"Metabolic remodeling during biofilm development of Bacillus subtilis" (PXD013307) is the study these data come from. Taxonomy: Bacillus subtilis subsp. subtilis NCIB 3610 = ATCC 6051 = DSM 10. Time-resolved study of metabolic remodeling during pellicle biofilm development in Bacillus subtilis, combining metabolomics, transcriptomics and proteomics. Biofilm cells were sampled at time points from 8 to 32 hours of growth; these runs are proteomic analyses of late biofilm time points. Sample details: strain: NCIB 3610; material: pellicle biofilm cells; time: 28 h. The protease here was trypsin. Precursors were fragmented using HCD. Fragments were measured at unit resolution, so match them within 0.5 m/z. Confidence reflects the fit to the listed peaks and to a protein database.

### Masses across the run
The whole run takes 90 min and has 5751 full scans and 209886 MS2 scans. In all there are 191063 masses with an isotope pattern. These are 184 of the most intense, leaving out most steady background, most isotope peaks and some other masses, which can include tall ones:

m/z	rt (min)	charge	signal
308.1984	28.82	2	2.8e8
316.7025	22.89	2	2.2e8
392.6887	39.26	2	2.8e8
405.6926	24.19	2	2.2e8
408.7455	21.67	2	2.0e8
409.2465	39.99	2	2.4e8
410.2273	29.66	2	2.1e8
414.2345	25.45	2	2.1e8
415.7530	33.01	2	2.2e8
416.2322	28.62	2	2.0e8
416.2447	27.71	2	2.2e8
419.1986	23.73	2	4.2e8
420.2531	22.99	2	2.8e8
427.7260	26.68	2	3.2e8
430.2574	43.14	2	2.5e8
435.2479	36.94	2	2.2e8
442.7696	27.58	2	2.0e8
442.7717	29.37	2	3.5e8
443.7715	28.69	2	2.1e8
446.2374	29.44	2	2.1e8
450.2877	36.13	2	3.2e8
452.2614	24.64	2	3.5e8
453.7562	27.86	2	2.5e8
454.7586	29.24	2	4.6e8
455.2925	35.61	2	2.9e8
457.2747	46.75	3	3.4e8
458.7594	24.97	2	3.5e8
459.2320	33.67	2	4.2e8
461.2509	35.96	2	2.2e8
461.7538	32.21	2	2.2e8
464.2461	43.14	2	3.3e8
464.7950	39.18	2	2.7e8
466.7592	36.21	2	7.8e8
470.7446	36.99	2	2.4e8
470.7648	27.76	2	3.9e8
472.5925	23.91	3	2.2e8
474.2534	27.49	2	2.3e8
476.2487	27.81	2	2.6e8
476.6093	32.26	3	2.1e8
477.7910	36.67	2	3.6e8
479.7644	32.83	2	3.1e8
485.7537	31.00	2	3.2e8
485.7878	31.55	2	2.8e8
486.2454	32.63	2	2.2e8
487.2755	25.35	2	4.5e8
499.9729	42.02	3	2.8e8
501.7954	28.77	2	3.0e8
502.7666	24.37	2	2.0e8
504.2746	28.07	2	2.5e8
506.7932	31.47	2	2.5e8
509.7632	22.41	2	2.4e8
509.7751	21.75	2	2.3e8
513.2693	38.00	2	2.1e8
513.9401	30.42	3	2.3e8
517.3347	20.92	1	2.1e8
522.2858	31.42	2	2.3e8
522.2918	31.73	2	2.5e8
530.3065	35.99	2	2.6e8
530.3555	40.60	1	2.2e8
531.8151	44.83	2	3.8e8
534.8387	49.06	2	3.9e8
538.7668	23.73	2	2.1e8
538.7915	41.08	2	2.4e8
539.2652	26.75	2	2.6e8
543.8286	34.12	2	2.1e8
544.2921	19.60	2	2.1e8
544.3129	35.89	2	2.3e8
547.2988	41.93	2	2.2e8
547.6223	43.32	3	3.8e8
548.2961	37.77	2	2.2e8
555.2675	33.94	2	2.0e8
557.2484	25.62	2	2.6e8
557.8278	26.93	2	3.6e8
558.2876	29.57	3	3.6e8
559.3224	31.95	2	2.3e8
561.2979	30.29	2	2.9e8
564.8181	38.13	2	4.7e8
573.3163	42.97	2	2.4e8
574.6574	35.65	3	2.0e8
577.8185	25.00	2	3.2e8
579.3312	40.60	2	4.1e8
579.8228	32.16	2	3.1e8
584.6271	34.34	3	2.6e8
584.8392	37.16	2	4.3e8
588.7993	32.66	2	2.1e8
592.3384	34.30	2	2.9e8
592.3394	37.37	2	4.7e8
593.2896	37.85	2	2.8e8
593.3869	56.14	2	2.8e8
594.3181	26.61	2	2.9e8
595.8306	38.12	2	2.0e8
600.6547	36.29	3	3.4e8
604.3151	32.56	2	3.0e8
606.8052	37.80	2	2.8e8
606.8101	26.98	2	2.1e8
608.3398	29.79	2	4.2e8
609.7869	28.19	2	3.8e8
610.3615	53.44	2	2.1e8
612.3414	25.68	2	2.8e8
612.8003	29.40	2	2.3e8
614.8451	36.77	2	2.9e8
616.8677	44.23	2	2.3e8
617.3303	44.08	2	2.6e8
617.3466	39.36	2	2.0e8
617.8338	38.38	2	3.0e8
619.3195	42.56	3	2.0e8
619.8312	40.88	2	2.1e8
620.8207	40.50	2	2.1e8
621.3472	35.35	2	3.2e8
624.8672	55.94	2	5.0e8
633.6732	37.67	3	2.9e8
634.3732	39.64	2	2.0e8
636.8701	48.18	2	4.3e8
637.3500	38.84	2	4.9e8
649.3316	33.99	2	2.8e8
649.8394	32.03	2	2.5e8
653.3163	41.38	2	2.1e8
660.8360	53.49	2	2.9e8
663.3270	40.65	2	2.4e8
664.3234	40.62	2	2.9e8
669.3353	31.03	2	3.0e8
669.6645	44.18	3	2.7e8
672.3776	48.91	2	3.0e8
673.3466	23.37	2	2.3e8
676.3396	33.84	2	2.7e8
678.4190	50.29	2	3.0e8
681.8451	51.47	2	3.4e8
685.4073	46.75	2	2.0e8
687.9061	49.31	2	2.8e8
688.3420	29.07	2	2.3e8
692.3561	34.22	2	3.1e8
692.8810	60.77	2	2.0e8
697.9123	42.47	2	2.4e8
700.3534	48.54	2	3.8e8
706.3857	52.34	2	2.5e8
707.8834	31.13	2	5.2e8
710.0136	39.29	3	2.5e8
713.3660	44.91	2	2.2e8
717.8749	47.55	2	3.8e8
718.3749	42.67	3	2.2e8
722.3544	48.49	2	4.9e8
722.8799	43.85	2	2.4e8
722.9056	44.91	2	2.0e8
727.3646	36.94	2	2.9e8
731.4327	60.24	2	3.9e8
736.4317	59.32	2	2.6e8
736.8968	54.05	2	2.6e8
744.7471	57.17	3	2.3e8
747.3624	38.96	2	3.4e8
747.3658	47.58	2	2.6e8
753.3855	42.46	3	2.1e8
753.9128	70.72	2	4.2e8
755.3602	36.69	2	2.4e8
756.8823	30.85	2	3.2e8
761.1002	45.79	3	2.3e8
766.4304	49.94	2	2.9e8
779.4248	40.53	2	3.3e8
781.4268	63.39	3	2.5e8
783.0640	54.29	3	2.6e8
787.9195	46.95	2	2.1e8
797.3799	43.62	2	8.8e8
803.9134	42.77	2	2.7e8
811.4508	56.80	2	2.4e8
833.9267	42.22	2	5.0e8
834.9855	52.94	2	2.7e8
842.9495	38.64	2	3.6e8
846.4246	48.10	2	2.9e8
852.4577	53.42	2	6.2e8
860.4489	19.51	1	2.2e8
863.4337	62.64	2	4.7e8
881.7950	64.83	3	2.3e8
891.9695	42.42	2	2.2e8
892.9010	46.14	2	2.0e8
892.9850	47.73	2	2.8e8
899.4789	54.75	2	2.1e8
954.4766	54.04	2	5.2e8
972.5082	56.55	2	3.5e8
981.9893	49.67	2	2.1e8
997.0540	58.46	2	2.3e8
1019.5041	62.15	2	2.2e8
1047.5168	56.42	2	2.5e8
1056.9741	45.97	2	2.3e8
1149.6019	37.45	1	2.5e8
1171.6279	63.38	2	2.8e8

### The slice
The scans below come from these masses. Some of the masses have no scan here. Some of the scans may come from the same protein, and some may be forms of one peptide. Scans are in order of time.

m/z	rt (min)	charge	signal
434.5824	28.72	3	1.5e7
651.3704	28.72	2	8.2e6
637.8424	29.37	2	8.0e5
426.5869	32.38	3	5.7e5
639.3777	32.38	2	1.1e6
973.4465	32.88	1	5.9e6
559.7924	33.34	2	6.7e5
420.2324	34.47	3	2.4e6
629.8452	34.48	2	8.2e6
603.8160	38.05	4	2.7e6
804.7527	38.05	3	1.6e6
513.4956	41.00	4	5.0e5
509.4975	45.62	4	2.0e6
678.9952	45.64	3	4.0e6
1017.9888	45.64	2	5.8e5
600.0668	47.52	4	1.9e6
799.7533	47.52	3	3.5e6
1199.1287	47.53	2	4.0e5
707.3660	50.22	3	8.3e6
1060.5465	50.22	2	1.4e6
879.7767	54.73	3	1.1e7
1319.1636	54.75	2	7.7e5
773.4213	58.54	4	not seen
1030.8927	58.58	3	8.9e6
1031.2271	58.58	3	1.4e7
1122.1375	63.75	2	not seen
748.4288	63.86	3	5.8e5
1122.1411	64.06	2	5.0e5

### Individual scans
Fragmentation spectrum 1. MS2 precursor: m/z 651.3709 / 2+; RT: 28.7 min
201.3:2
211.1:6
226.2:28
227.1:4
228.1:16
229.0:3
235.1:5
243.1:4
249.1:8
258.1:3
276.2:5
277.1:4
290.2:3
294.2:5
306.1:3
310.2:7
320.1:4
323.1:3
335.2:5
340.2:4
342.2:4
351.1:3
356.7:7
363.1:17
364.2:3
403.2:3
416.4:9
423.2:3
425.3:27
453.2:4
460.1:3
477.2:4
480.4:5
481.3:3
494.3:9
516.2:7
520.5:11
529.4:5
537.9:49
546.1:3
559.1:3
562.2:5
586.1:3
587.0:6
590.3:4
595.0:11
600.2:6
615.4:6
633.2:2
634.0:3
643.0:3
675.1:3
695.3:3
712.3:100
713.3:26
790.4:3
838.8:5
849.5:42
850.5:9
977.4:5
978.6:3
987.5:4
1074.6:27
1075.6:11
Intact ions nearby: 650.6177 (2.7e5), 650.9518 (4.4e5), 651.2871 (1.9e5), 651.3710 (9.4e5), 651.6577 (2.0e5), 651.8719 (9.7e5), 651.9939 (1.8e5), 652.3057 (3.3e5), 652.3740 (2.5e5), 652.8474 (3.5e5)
Sequence: INPQHPVLIDR [99%]
Matched peaks: 712.3 = y6; 537.9 = y9++; 849.5 = y7; 425.3 = y7++ or a4; 1074.6 = y9; 713.3 = y6 iso1; 228.1 = b2; 1075.6 = y9 iso1; 595.0 = y10++; 416.4 = y7-H2O++; 850.5 = y7 iso1; 516.2 = y4; 356.7 = y6++; 211.1 = b2-NH3; 615.4 = y5; 590.3 = b5; 453.2 = b4; 403.2 = y3; 290.2 = y2; 695.3 = y6-NH3

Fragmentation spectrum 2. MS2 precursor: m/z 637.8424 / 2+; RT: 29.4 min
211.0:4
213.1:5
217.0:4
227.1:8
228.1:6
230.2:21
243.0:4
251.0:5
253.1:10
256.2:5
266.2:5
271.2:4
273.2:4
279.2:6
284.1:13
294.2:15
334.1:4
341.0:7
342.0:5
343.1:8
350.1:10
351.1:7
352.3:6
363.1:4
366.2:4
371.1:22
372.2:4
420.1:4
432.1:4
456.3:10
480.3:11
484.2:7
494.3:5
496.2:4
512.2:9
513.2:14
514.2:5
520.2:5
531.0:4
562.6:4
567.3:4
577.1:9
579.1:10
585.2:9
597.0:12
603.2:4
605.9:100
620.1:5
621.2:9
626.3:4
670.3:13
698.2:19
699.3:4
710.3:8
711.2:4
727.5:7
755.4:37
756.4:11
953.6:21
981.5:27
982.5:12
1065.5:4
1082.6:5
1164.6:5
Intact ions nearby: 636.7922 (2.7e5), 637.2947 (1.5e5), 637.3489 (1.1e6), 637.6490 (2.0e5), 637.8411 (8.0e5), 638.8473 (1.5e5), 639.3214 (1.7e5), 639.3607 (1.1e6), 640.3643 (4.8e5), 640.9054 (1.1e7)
Sequence: RVDITLGPEM[+15.9949]K [99%]
Matched peaks: 755.4 = b7; 981.5 = b9; 371.1 = b3; 698.2 = b6; 294.2 = y2; 670.3 = a6; 982.5 = b9 iso1; 756.4 = b7 iso1; 456.3 = a4; 577.1 = y5; 585.2 = b5; 343.1 = a3; 727.5 = a7; 484.2 = b4; 256.2 = b2; 520.2 = y4; 567.3 = b5-H2O; 699.3 = b6 iso1; 372.2 = b3 iso1

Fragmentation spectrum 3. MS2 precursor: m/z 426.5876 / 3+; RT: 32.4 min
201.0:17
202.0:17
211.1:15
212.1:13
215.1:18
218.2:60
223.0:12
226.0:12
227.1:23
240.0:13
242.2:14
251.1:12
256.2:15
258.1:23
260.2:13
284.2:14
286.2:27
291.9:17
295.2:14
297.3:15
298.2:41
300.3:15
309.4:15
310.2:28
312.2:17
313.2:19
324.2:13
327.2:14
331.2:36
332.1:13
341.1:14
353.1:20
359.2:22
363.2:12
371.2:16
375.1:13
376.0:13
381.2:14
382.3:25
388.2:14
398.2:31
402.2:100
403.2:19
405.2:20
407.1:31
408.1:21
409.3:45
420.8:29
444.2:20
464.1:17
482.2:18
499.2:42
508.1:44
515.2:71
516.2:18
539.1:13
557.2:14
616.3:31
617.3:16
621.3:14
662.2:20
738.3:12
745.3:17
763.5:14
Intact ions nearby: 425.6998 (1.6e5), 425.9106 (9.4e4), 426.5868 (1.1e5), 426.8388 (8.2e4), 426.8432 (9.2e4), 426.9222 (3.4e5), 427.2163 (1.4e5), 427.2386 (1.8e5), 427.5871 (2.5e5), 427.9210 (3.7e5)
Sequence: KIEQYTIALAK [99%]
Matched peaks: 402.2 = y4; 515.2 = y5; 218.2 = y2; 499.2 = b4; 331.2 = y3; 616.3 = y6; 382.3 = b6++; 258.1 = y5++; 662.2 = b5; 353.1 = b3-H2O; 313.2 = y3-H2O; 403.2 = y4 iso1; 516.2 = y5 iso1; 482.2 = b4-NH3; 201.0 = y2-NH3; 371.2 = b3; 617.3 = y6 iso1; 242.2 = b2

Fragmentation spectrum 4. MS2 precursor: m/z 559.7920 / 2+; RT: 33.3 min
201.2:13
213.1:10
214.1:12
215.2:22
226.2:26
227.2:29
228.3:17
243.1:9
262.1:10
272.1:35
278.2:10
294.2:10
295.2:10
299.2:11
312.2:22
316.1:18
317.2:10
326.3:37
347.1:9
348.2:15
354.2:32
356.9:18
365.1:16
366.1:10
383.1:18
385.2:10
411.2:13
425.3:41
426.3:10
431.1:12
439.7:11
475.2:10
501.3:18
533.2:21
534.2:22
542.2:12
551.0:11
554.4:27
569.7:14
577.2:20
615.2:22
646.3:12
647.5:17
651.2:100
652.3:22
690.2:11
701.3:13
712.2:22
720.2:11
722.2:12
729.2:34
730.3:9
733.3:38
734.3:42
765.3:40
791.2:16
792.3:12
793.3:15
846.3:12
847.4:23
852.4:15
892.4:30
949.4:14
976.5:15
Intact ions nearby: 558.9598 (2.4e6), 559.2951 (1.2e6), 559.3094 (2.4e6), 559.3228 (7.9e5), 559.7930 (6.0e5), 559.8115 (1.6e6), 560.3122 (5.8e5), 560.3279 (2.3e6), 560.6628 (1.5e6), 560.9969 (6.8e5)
Relative to scan 2, the neutral mass is about 156.10 Da lighter. Shared peaks include that scan's y2 and y5. Shifted by that mass: scan 2's b3 to 215.2 (b2 here), b6 to 542.2 (b5 here).
Sequence: VDITLGPEM[+15.9949]K [90%]
Matched peaks: 215.2 = b2; 577.2 = y5; 791.2 = y7; 411.2 = b4-H2O; 542.2 = b5; 551.0 = precursor-H2O++; 690.2 = y6; 294.2 = y2

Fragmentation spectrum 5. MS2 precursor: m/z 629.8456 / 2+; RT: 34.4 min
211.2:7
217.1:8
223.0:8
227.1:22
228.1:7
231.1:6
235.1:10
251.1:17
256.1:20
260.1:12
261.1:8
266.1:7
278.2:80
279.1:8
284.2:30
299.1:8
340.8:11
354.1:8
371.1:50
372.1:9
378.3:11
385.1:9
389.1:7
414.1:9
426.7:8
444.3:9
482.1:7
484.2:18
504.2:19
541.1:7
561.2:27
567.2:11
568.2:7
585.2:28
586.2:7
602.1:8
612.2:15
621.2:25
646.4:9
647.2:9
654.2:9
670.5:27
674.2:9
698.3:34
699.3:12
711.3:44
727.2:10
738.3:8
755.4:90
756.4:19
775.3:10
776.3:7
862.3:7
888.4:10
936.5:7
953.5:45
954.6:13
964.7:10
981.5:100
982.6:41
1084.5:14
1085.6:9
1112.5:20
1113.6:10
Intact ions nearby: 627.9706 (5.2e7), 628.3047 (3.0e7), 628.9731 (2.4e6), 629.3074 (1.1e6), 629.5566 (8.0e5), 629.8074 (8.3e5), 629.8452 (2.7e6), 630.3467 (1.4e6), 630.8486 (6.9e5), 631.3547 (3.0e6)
Relative to scan 2, this peptide measures about 15.99 Da lighter. Shared peaks include that scan's b2, b3, b4, b5, b6, b7 and b9. Shifted by that mass: that scan's y2 to 278.2, y4 to 504.2, y5 to 561.2.
Sequence: RVDITLGPEMK [99%]
Matched peaks: 981.5 = b9; 755.4 = b7; 278.2 = y2; 371.1 = b3; 982.6 = b9 iso1; 698.3 = b6; 585.2 = b5; 561.2 = y5; 256.1 = b2; 1112.5 = b10; 504.2 = y4; 756.4 = b7 iso1; 484.2 = b4; 1084.5 = y10-H2O or a10; 260.1 = y2-H2O; 699.3 = b6 iso1; 567.2 = b5-H2O; 378.3 = b7++; 1113.6 = b10 iso1; 775.3 = y7; 888.4 = y8; 372.1 = b3 iso1; 674.2 = y6; 426.7 = b8++; 738.3 = b7-NH3; 354.1 = b3-NH3; 389.1 = y3-H2O; 586.2 = b5 iso1

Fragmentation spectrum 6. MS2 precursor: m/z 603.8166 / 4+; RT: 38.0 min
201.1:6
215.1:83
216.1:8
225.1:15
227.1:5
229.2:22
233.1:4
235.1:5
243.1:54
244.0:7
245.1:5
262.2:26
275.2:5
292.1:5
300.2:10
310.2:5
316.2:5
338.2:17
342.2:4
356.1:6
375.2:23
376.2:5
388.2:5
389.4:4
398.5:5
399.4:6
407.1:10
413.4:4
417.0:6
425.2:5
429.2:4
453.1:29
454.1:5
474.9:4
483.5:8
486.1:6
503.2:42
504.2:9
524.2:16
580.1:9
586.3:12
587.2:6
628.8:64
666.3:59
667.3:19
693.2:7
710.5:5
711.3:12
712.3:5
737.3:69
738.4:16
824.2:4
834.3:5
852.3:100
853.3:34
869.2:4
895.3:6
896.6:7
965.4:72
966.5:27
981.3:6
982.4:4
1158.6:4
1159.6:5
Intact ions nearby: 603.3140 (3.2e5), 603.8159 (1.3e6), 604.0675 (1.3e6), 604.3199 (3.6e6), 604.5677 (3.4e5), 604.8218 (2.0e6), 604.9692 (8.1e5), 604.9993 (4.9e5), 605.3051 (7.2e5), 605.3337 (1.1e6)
Sequence: AGVHSGDSIAVYPPQSLTEDIKK [99%]
Matched peaks: 628.8 = y11++; 503.2 = y4; 711.3 = b8; 504.2 = y4 iso1; 580.1 = y10++; 693.2 = b8-H2O; 388.2 = y3; 275.2 = y2; 712.3 = b8 iso1; 1158.6 = y10

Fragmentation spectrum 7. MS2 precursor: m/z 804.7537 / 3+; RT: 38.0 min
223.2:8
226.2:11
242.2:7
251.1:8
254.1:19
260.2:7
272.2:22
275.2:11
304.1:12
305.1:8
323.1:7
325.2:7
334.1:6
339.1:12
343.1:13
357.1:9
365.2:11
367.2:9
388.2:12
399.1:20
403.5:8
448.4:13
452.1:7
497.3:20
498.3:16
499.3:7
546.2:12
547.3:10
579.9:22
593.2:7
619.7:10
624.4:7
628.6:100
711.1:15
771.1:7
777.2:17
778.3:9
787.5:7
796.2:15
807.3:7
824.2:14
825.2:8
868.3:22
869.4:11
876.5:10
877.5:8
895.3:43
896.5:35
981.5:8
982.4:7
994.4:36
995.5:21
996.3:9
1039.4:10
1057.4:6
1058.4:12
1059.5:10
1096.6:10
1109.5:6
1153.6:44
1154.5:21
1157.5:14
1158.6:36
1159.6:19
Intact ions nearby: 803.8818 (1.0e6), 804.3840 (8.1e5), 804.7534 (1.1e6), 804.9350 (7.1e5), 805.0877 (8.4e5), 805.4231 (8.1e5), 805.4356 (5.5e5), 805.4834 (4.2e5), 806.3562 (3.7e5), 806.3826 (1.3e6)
Same neutral mass as scan 6, at another charge and at about the same time. Shared peaks include that scan's b8, y2, y3, y10 and y11++.
Sequence: AGVHSGDSIAVYPPQSLTEDIKK [99%]
Matched peaks: 628.6 = y11++; 895.3 = b10 or y16++; 994.4 = b11; 1158.6 = y10; 995.5 = b11 iso1; 1159.6 = y10 iso1; 711.1 = b8; 1157.5 = b12; 824.2 = b9; 448.4 = b10++; 388.2 = y3; 275.2 = y2; 365.2 = b4; 367.2 = y6++; 825.2 = b9 iso1; 981.5 = y18++; 452.1 = b5; 807.3 = b9-NH3

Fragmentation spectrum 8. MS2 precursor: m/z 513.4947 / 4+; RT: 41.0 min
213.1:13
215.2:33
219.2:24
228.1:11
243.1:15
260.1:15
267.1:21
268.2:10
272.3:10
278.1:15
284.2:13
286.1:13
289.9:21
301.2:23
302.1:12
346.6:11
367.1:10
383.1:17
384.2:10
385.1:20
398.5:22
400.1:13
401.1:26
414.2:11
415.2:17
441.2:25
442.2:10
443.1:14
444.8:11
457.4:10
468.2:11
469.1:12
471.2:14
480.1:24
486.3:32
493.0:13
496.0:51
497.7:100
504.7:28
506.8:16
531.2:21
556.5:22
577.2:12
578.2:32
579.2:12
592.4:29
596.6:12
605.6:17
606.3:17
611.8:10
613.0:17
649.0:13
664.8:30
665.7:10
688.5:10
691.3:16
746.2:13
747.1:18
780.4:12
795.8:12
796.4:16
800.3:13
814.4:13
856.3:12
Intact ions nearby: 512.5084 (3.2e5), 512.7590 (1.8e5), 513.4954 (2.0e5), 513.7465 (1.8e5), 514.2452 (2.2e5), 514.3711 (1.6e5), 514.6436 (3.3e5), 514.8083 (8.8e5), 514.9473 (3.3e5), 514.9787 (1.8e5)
Sequence: AM[+15.9949]EIVYHEEELLHYMK [99%]
Matched peaks: 578.2 = y4; 486.3 = b8-H2O++; 664.8 = y10++; 441.2 = y3; 219.2 = b2; 691.3 = y5; 278.1 = y2; 579.2 = y4 iso1; 596.6 = y9++; 795.8 = y12++; 442.2 = y3 iso1

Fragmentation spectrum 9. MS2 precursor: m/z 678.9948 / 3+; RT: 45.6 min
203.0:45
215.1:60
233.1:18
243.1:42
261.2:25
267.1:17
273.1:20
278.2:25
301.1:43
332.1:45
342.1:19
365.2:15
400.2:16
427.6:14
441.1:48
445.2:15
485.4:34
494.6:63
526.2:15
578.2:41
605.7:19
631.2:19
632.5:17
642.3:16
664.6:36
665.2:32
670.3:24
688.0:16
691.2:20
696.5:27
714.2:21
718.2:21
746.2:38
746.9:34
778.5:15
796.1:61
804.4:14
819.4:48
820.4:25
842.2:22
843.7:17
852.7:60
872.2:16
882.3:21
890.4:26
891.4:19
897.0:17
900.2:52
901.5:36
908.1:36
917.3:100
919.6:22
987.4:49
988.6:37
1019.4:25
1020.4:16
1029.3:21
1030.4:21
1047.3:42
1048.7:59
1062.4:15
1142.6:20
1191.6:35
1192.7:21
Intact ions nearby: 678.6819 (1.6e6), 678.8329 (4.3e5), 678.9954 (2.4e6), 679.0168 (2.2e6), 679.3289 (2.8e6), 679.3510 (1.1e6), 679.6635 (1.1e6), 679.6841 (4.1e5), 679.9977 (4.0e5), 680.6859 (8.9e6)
Against scan 8, this peptide measures about 15.99 Da lighter. Recurring here: that scan's y2, y3, y4, y5, y10++ and y12++. Moved by the same mass: scan 8's b2 to 203.0.
Sequence: AMEIVYHEEELLHYMK [99%]
Matched peaks: 917.3 = y14++; 796.1 = y12++; 852.7 = y13++; 441.1 = y3; 203.0 = b2; 332.1 = b3; 578.2 = y4; 746.2 = y11++; 664.6 = y10++; 1191.6 = y9; 278.2 = y2; 1192.7 = y9 iso1; 691.2 = y5; 1062.4 = y8; 526.2 = b5-H2O; 445.2 = b4; 804.4 = y6

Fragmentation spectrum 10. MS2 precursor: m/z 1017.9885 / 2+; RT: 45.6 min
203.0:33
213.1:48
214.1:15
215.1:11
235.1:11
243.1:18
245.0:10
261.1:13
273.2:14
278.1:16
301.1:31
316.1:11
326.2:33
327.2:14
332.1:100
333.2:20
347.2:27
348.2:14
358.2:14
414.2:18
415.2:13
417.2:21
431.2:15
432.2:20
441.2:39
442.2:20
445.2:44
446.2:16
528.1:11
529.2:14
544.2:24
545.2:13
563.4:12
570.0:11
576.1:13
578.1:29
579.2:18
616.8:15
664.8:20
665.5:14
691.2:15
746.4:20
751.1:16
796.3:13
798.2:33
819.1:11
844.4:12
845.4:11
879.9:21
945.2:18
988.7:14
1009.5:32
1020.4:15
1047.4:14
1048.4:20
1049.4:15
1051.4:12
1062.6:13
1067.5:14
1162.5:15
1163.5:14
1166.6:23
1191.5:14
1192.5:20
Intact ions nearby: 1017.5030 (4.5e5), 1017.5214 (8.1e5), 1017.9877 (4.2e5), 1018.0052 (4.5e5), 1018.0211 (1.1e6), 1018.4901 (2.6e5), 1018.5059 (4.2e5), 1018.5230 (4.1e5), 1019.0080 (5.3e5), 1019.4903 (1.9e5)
The same neutral mass as scan 9, at another charge and at about the same time. Shared peaks include scan 9's y2, y3, y4, y5, y8, y9, y10++ and y11++.
Sequence: AMEIVYHEEELLHYMK [99%]
Matched peaks: 332.1 = b3; 445.2 = b4; 441.2 = y3; 203.0 = b2; 578.1 = y4; 544.2 = b5; 417.2 = a4; 746.4 = y11++; 664.8 = y10++; 278.1 = y2; 446.2 = b4 iso1; 691.2 = y5; 1191.5 = y9; 1062.6 = y8; 261.1 = y2-NH3; 844.4 = b7

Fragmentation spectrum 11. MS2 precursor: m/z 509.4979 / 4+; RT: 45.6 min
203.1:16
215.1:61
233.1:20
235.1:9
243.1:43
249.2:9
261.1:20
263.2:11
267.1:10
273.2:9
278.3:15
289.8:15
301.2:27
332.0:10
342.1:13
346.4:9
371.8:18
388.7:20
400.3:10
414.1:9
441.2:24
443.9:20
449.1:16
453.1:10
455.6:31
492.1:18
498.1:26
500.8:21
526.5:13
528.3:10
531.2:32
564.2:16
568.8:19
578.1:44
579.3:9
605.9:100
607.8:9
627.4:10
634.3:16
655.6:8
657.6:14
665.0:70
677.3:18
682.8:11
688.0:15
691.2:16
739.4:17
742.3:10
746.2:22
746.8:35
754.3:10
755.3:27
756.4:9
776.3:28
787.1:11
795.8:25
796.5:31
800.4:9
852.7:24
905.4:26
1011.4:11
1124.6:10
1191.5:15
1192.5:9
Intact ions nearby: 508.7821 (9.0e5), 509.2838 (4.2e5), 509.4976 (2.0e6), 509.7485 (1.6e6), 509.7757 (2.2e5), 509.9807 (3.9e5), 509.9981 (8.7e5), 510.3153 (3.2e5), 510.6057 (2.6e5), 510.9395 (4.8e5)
The same neutral mass as scan 10, in a different charge state and at about the same time. Shared peaks include scan 10's b3, y2, y3, y4, y5, y9, y10++ and y11++.
Sequence: AMEIVYHEEELLHYMK [99%]
Matched peaks: 665.0 = y10++; 578.1 = y4; 746.8 = y11++; 531.2 = y12+++; 498.1 = y11+++; 795.8 = y12++; 852.7 = y13++; 441.2 = y3; 261.1 = y2-NH3; 568.8 = y13+++; 203.1 = b2; 691.2 = y5; 278.3 = y2; 289.8 = y4++; 1191.5 = y9; 332.0 = b3; 579.3 = y4 iso1; 346.4 = y5++; 1192.5 = y9 iso1

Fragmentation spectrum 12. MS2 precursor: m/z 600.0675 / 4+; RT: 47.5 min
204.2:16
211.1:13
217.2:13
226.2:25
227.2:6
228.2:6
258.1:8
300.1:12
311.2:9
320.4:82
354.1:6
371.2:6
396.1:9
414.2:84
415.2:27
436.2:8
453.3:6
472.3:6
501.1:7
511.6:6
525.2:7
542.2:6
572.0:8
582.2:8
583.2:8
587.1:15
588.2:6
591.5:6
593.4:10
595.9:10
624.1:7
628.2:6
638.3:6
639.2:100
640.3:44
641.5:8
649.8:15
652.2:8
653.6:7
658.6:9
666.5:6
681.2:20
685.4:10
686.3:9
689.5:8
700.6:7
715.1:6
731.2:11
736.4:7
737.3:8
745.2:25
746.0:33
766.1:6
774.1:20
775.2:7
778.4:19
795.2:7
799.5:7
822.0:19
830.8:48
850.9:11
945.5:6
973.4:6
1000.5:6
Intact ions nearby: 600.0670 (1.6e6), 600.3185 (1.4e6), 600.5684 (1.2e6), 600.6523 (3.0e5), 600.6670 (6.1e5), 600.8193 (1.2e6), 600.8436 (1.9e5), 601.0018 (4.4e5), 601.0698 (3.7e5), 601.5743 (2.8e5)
Sequence: AEDRDKFEQALGELGVPQPLGK [99%]
Matched peaks: 639.2 = y6; 414.2 = y4; 320.4 = y6++; 830.8 = b15++; 640.3 = y6 iso1; 415.2 = y4 iso1; 745.2 = b13++; 681.2 = b12++; 778.4 = y8-NH3; 204.2 = y2; 587.1 = b5; 300.1 = y3-NH3; 396.1 = y4-H2O; 652.2 = b11++; 525.2 = y5-NH3; 542.2 = y5; 472.3 = b4; 588.2 = b5 iso1; 973.4 = b8-H2O; 715.1 = b6

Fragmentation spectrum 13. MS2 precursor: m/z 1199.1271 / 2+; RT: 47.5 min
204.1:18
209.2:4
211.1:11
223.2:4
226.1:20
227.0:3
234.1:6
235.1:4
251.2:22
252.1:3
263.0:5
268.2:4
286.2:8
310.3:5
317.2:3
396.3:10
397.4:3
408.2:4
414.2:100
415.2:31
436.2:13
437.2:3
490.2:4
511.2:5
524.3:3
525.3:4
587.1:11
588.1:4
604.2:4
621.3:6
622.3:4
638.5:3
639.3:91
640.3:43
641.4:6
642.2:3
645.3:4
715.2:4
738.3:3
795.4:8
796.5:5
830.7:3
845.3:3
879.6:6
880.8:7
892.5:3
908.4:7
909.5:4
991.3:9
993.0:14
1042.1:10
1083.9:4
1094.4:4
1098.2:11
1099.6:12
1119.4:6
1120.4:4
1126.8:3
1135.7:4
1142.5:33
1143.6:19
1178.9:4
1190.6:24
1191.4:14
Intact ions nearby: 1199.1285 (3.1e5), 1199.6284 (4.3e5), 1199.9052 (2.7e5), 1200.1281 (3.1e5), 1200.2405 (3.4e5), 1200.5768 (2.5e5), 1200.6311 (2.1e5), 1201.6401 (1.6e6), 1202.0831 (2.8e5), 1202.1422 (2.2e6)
Same neutral mass as scan 12, in a different charge state and at about the same time. Recurring here: that scan's b5, b6, y2, y4 and y6.
Sequence: AEDRDKFEQALGELGVPQPLGK [99%]
Matched peaks: 414.2 = y4; 639.3 = y6; 640.3 = y6 iso1; 415.2 = y4 iso1; 204.1 = y2; 993.0 = b18++; 1099.6 = y20++; 587.1 = b5; 396.3 = y4-H2O; 991.3 = b8; 795.4 = y8; 908.4 = y9; 1119.4 = b9; 621.3 = y6-H2O; 525.3 = y5-NH3; 1120.4 = b9 iso1; 909.5 = y9 iso1; 588.1 = b5 iso1; 715.2 = b6; 317.2 = y3; 845.3 = b7-NH3; 738.3 = y7; 397.4 = y4-H2O iso1; 524.3 = y5-H2O

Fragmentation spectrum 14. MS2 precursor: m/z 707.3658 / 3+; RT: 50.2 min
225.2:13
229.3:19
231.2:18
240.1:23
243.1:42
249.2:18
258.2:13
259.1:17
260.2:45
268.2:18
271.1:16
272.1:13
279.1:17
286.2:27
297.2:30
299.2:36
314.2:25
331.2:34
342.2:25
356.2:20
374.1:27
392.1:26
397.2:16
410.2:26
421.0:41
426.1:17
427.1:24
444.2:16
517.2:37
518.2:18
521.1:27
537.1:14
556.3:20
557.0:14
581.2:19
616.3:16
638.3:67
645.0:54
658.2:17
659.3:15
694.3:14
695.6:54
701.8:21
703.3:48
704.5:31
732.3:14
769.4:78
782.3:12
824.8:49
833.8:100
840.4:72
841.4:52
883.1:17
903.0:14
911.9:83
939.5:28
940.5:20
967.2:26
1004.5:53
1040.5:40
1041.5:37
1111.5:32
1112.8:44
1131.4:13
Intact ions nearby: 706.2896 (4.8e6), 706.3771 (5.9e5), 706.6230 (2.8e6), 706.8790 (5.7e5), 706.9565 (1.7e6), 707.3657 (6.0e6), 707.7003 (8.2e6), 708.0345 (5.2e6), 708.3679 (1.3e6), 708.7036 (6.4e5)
Sequence: IGQGVEFDYATVHSVWAIK [99%]
Matched peaks: 833.8 = y14++; 911.9 = y16++; 769.4 = y13++; 840.4 = y7; 638.3 = y11++; 695.6 = y12++; 1004.5 = y18++; 703.3 = y6; 260.2 = y2; 1040.5 = y9; 517.2 = y4; 299.2 = b3; 331.2 = y3; 1111.5 = y10; 939.5 = y8; 314.2 = y3-NH3; 427.1 = a5; 940.5 = y8 iso1; 556.3 = y10++ or a6; 356.2 = b4; 259.1 = y4++; 883.1 = y15++; 271.1 = a3; 616.3 = y5

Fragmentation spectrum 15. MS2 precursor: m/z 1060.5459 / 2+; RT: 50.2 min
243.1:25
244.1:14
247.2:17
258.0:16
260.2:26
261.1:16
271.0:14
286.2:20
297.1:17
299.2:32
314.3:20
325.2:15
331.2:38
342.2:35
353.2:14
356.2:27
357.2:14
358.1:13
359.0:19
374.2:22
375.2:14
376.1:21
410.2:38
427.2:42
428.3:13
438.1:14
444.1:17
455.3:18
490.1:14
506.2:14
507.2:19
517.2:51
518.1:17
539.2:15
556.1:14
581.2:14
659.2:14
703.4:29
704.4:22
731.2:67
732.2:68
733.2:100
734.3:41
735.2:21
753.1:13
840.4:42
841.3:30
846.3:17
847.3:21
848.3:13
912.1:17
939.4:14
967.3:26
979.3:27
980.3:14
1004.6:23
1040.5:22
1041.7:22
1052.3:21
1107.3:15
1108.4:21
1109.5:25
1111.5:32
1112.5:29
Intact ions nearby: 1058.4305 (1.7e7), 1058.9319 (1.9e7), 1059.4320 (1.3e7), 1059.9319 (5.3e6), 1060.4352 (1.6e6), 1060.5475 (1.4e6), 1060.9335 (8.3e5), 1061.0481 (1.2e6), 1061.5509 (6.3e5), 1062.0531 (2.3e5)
Same neutral mass as scan 14, at another charge and at about the same time. The peaks in common include scan 14's y2, y3, y4, y6, y7, y8, y9 and y10.
Sequence: IGQGVEFDYATVHSVWAIK [99%]
Matched peaks: 731.2 = b7; 517.2 = y4; 427.2 = a5; 840.4 = y7; 331.2 = y3; 1111.5 = y10; 299.2 = b3; 703.4 = y6; 1112.5 = y10 iso1; 356.2 = b4; 260.2 = y2; 243.1 = y2-NH3; 1040.5 = y9; 455.3 = b5; 518.1 = y4 iso1; 846.3 = b8; 939.4 = y8; 438.1 = b5-NH3; 271.0 = a3

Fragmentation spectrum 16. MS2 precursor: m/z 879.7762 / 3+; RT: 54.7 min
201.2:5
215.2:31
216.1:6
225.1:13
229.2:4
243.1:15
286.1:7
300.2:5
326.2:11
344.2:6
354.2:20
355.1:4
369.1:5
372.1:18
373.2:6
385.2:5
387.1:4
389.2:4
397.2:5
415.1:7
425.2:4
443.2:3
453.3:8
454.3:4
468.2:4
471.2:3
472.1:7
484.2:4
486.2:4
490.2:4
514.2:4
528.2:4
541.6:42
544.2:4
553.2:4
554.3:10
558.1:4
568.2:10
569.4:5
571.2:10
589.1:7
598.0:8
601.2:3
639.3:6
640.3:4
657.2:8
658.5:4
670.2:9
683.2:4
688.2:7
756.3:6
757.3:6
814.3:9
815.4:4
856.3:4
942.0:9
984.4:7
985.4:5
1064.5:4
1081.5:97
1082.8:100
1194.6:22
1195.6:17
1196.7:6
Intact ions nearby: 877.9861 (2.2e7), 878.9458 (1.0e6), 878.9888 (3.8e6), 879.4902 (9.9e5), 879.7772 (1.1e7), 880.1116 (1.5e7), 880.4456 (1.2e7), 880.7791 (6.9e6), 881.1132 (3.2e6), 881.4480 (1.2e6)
Sequence: EIEVDAVSDGETVVIPGIMEHIER [90%]
Matched peaks: 1081.5 = y9; 541.6 = y14+++ or y9++; 215.2 = a2; 1194.6 = y10; 354.2 = b3-H2O; 372.1 = b3; 1195.6 = y10 iso1; 243.1 = b2; 225.1 = b2-H2O; 554.3 = y4; 568.2 = b5-H2O; 814.3 = y6; 657.2 = b6; 453.3 = b4-H2O; 286.1 = y2-H2O; 984.4 = y8; 639.3 = b6-H2O; 344.2 = a3; 373.2 = b3 iso1; 985.4 = y8 iso1; 355.1 = b3-H2O iso1; 1064.5 = y9-NH3; 471.2 = b4

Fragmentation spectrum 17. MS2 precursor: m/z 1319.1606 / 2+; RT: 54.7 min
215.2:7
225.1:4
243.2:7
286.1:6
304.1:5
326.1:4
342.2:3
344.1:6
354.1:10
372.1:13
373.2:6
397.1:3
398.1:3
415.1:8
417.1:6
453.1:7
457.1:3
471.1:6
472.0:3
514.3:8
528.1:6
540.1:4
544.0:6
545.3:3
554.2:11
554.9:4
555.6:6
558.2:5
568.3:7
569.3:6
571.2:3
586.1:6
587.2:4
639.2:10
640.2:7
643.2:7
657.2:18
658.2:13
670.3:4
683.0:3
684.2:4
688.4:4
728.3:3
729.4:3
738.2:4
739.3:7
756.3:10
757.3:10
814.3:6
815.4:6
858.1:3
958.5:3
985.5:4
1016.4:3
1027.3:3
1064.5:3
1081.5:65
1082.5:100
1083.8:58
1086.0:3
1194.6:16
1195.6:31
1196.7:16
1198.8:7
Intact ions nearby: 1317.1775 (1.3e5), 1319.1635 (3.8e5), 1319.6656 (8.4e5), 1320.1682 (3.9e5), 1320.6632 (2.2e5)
The same neutral mass as scan 16, at another charge and at about the same time. Recurring here: scan 16's b2, b3, b4, b6, y4, y6, y9 and y10.
Sequence: EIEVDAVSDGETVVIPGIMEHIER [99%]
Matched peaks: 1081.5 = y9; 1083.8 = y20++; 657.2 = b6; 1194.6 = y10; 372.1 = b3; 554.2 = y4; 756.3 = b7; 354.1 = b3-H2O; 639.2 = b6-H2O; 215.2 = a2; 243.2 = b2; 453.1 = b4-H2O; 568.3 = b5-H2O; 586.1 = b5; 286.1 = y2-H2O; 814.3 = y6; 471.1 = b4; 417.1 = y3; 344.1 = a3; 558.2 = a5; 304.1 = y2; 225.1 = b2-H2O; 728.3 = a7; 958.5 = b9; 1064.5 = y9-NH3

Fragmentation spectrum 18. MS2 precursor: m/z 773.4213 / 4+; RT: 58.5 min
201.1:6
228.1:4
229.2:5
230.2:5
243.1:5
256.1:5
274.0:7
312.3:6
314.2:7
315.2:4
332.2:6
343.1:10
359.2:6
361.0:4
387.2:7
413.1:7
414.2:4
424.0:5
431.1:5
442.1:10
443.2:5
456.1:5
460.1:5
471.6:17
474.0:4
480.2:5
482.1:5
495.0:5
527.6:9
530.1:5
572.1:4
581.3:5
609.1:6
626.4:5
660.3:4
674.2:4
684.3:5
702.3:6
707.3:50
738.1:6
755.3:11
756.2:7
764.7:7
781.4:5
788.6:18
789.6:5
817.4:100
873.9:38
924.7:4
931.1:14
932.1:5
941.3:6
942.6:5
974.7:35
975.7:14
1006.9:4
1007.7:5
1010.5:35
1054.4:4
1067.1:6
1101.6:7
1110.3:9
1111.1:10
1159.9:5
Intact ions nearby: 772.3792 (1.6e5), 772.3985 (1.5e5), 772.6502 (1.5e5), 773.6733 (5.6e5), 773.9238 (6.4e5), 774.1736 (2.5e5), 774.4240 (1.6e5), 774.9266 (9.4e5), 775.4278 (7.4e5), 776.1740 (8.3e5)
Sequence: TATSVNQAVSIASDIGYPVLVRPSYVLGGR [99%]
Matched peaks: 817.4 = y15++; 707.3 = y13++; 873.9 = y16++; 974.7 = y18++; 1010.5 = y19++; 788.6 = y14++; 931.1 = y17++; 755.3 = b8-H2O; 442.1 = b5-H2O; 343.1 = b4-H2O; 1110.3 = y21++; 274.0 = b3; 756.2 = b8-H2O iso1; 702.3 = b7; 256.1 = b3-H2O; 460.1 = b5; 361.0 = b4

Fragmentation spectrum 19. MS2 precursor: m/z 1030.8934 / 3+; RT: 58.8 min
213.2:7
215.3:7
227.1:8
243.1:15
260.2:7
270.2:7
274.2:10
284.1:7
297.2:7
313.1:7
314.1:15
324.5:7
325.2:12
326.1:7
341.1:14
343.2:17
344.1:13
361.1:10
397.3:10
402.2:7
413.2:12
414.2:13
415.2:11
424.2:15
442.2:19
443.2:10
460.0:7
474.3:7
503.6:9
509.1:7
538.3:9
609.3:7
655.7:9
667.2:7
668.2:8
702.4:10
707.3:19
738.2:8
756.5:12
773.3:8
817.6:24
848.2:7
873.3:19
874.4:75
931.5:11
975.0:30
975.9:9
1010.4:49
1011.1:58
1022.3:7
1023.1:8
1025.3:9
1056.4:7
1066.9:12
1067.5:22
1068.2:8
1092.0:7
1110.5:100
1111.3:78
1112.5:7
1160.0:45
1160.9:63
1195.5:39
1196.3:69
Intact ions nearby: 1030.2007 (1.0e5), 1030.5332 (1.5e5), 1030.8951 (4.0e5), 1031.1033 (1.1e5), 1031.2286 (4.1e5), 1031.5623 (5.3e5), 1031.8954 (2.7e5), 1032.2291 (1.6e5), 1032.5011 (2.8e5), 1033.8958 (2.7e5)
The same neutral mass as scan 18, in a different charge state and at about the same time. Recurring here: that scan's b3, b4, b7, y13++, y18++, y19++ and y21++.
Sequence: TATSVNQAVSIASDIGYPVLVRPSYVLGGR [99%]
Matched peaks: 1110.5 = y21++; 1010.4 = y19++; 1160.0 = y22++; 1195.5 = y23++; 975.0 = y18++; 442.2 = b5-H2O; 707.3 = y13++; 343.2 = b4-H2O; 1066.9 = y20++; 756.5 = b8-NH3; 931.5 = y17++ or a10; 702.4 = b7; 361.1 = b4; 274.2 = b3; 773.3 = b8; 402.2 = y4; 215.3 = y2-NH3

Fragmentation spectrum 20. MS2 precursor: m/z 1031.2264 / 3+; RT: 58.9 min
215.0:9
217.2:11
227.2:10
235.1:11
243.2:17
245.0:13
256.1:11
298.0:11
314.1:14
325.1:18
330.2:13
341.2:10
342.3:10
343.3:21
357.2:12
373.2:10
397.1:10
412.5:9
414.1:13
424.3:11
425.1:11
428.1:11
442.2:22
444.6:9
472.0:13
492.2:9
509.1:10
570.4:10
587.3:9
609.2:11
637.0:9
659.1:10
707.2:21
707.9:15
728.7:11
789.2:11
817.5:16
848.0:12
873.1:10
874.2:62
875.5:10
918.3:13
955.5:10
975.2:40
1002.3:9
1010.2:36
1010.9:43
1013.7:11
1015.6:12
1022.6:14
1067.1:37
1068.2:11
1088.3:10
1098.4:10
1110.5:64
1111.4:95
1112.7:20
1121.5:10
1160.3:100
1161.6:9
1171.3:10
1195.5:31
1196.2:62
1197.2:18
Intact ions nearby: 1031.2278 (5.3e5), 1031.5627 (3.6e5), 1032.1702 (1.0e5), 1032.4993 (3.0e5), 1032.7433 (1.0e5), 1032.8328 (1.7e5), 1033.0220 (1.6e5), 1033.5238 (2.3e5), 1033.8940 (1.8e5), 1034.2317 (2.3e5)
Sequence: none found

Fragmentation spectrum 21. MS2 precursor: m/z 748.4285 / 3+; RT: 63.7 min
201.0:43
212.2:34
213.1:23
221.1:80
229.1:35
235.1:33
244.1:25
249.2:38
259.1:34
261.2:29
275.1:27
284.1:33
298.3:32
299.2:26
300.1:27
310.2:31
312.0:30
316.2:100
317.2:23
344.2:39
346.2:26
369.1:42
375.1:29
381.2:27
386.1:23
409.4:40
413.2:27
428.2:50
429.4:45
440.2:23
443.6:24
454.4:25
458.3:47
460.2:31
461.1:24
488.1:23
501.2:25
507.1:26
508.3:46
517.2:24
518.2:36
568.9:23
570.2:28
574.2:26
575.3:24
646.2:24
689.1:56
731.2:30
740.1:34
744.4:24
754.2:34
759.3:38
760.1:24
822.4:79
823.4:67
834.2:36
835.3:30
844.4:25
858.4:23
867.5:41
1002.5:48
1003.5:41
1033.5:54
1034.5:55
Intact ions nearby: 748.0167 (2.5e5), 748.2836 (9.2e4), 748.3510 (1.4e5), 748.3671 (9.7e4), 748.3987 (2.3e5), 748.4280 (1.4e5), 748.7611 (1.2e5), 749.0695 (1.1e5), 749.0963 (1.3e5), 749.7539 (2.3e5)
Sequence: ALIASGIQIPNYGSVLLTVADK [90%]
Matched peaks: 689.1 = y13++; 1002.5 = y10; 369.1 = b4; 867.5 = b9; 759.3 = y7; 754.2 = b8; 298.3 = b3; 574.2 = y11-H2O++; 244.1 = y2-H2O; 646.2 = y6; 760.1 = y7 iso1; 858.4 = y8

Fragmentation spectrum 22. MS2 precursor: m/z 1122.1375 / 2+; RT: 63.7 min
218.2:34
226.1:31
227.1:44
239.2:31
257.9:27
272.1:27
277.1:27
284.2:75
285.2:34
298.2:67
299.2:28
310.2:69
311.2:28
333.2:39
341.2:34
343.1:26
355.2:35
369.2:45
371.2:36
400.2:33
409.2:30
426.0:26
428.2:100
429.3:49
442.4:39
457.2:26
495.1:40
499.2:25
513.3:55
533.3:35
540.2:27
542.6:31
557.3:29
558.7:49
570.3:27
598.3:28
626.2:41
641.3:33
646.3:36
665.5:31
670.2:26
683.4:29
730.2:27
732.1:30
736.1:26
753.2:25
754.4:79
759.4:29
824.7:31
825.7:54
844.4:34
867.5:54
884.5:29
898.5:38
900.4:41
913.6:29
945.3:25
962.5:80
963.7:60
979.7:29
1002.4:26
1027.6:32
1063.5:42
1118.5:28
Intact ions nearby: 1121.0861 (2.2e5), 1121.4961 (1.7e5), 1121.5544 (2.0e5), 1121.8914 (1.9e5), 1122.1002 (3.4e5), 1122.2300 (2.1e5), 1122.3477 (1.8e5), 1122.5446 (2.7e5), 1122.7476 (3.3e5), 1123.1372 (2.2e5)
Same neutral mass as scan 21, in a different charge state and at about the same time. The peaks in common include scan 21's b3, b4, b8, b9, y6 and y7.
Sequence: ALIASGIQIPNYGSVLLTVADK [99%]
Matched peaks: 754.4 = b8; 298.2 = b3; 513.3 = b6; 867.5 = b9; 369.2 = b4; 626.2 = b7; 333.2 = y3; 646.3 = y6; 533.3 = y5; 759.4 = y7

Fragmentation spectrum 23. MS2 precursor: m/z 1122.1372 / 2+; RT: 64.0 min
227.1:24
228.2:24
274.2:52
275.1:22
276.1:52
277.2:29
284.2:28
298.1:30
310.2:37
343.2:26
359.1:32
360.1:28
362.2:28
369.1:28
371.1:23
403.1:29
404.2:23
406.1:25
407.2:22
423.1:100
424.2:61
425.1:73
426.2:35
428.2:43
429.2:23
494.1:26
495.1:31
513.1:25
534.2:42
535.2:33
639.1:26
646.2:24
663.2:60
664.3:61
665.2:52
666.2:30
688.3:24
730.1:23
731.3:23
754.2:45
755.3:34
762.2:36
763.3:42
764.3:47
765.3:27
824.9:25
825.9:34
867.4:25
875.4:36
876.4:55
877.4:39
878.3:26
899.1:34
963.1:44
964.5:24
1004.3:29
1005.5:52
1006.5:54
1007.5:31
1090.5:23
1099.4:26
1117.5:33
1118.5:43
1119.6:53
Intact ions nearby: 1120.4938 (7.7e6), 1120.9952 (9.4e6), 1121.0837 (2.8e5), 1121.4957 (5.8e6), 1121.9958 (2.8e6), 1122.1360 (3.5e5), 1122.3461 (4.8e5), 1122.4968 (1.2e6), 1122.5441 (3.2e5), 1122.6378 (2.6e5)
Same precursor as scan 22 and at about the same time. Recurring here: scan 22's b3, b4, b8, b9 and y6.
Sequence: ALIASGIQIPNYGSVLLTVADK [90%]
Matched peaks: 754.2 = b8; 298.1 = b3; 369.1 = b4; 867.4 = b9; 964.5 = b10; 646.2 = y6

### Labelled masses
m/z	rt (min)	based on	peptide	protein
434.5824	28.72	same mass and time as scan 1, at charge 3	INPQHPVLIDR	pyrAB
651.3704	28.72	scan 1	INPQHPVLIDR	pyrAB
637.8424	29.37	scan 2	RVDITLGPEM[+15.9949]K	pyrAB
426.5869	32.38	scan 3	KIEQYTIALAK	pyrAB
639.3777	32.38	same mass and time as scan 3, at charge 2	KIEQYTIALAK	pyrAB
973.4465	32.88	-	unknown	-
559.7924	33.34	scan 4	VDITLGPEM[+15.9949]K	pyrAB
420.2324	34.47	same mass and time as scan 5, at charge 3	RVDITLGPEMK	pyrAB
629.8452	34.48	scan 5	RVDITLGPEMK	pyrAB
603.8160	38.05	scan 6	AGVHSGDSIAVYPPQSLTEDIKK	pyrAB
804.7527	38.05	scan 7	AGVHSGDSIAVYPPQSLTEDIKK	pyrAB
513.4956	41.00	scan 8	AM[+15.9949]EIVYHEEELLHYMK	pyrAB
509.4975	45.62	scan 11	AMEIVYHEEELLHYMK	pyrAB
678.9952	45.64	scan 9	AMEIVYHEEELLHYMK	pyrAB
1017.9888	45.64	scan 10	AMEIVYHEEELLHYMK	pyrAB
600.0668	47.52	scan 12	AEDRDKFEQALGELGVPQPLGK	pyrAB
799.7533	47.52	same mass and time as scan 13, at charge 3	AEDRDKFEQALGELGVPQPLGK	pyrAB
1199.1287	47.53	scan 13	AEDRDKFEQALGELGVPQPLGK	pyrAB
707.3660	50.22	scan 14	IGQGVEFDYATVHSVWAIK	pyrAB
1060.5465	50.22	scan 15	IGQGVEFDYATVHSVWAIK	pyrAB
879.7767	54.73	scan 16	EIEVDAVSDGETVVIPGIMEHIER	pyrAB
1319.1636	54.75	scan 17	EIEVDAVSDGETVVIPGIMEHIER	pyrAB
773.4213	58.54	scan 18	TATSVNQAVSIASDIGYPVLVRPSYVLGGR	pyrAB
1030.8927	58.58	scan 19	TATSVNQAVSIASDIGYPVLVRPSYVLGGR	pyrAB
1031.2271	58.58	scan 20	unknown	-
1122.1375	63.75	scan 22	ALIASGIQIPNYGSVLLTVADK	pyrAB
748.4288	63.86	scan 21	ALIASGIQIPNYGSVLLTVADK	pyrAB
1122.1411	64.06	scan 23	ALIASGIQIPNYGSVLLTVADK	pyrAB

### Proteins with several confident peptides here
- Scans 1, 2, 3, 4, 5, 6, 7, 8, 9, 10, 11, 12, 13, 14, 15, 16, 17, 18, 19, 21, 22 and 23: 11 peptides of Carbamoyl phosphate synthase pyrimidine-specific large chain (pyrAB, P25994). These scans cover residues 564-582, 664-731, 736-746, 752-809, 895-905 and 924-945 of its 1071 residues.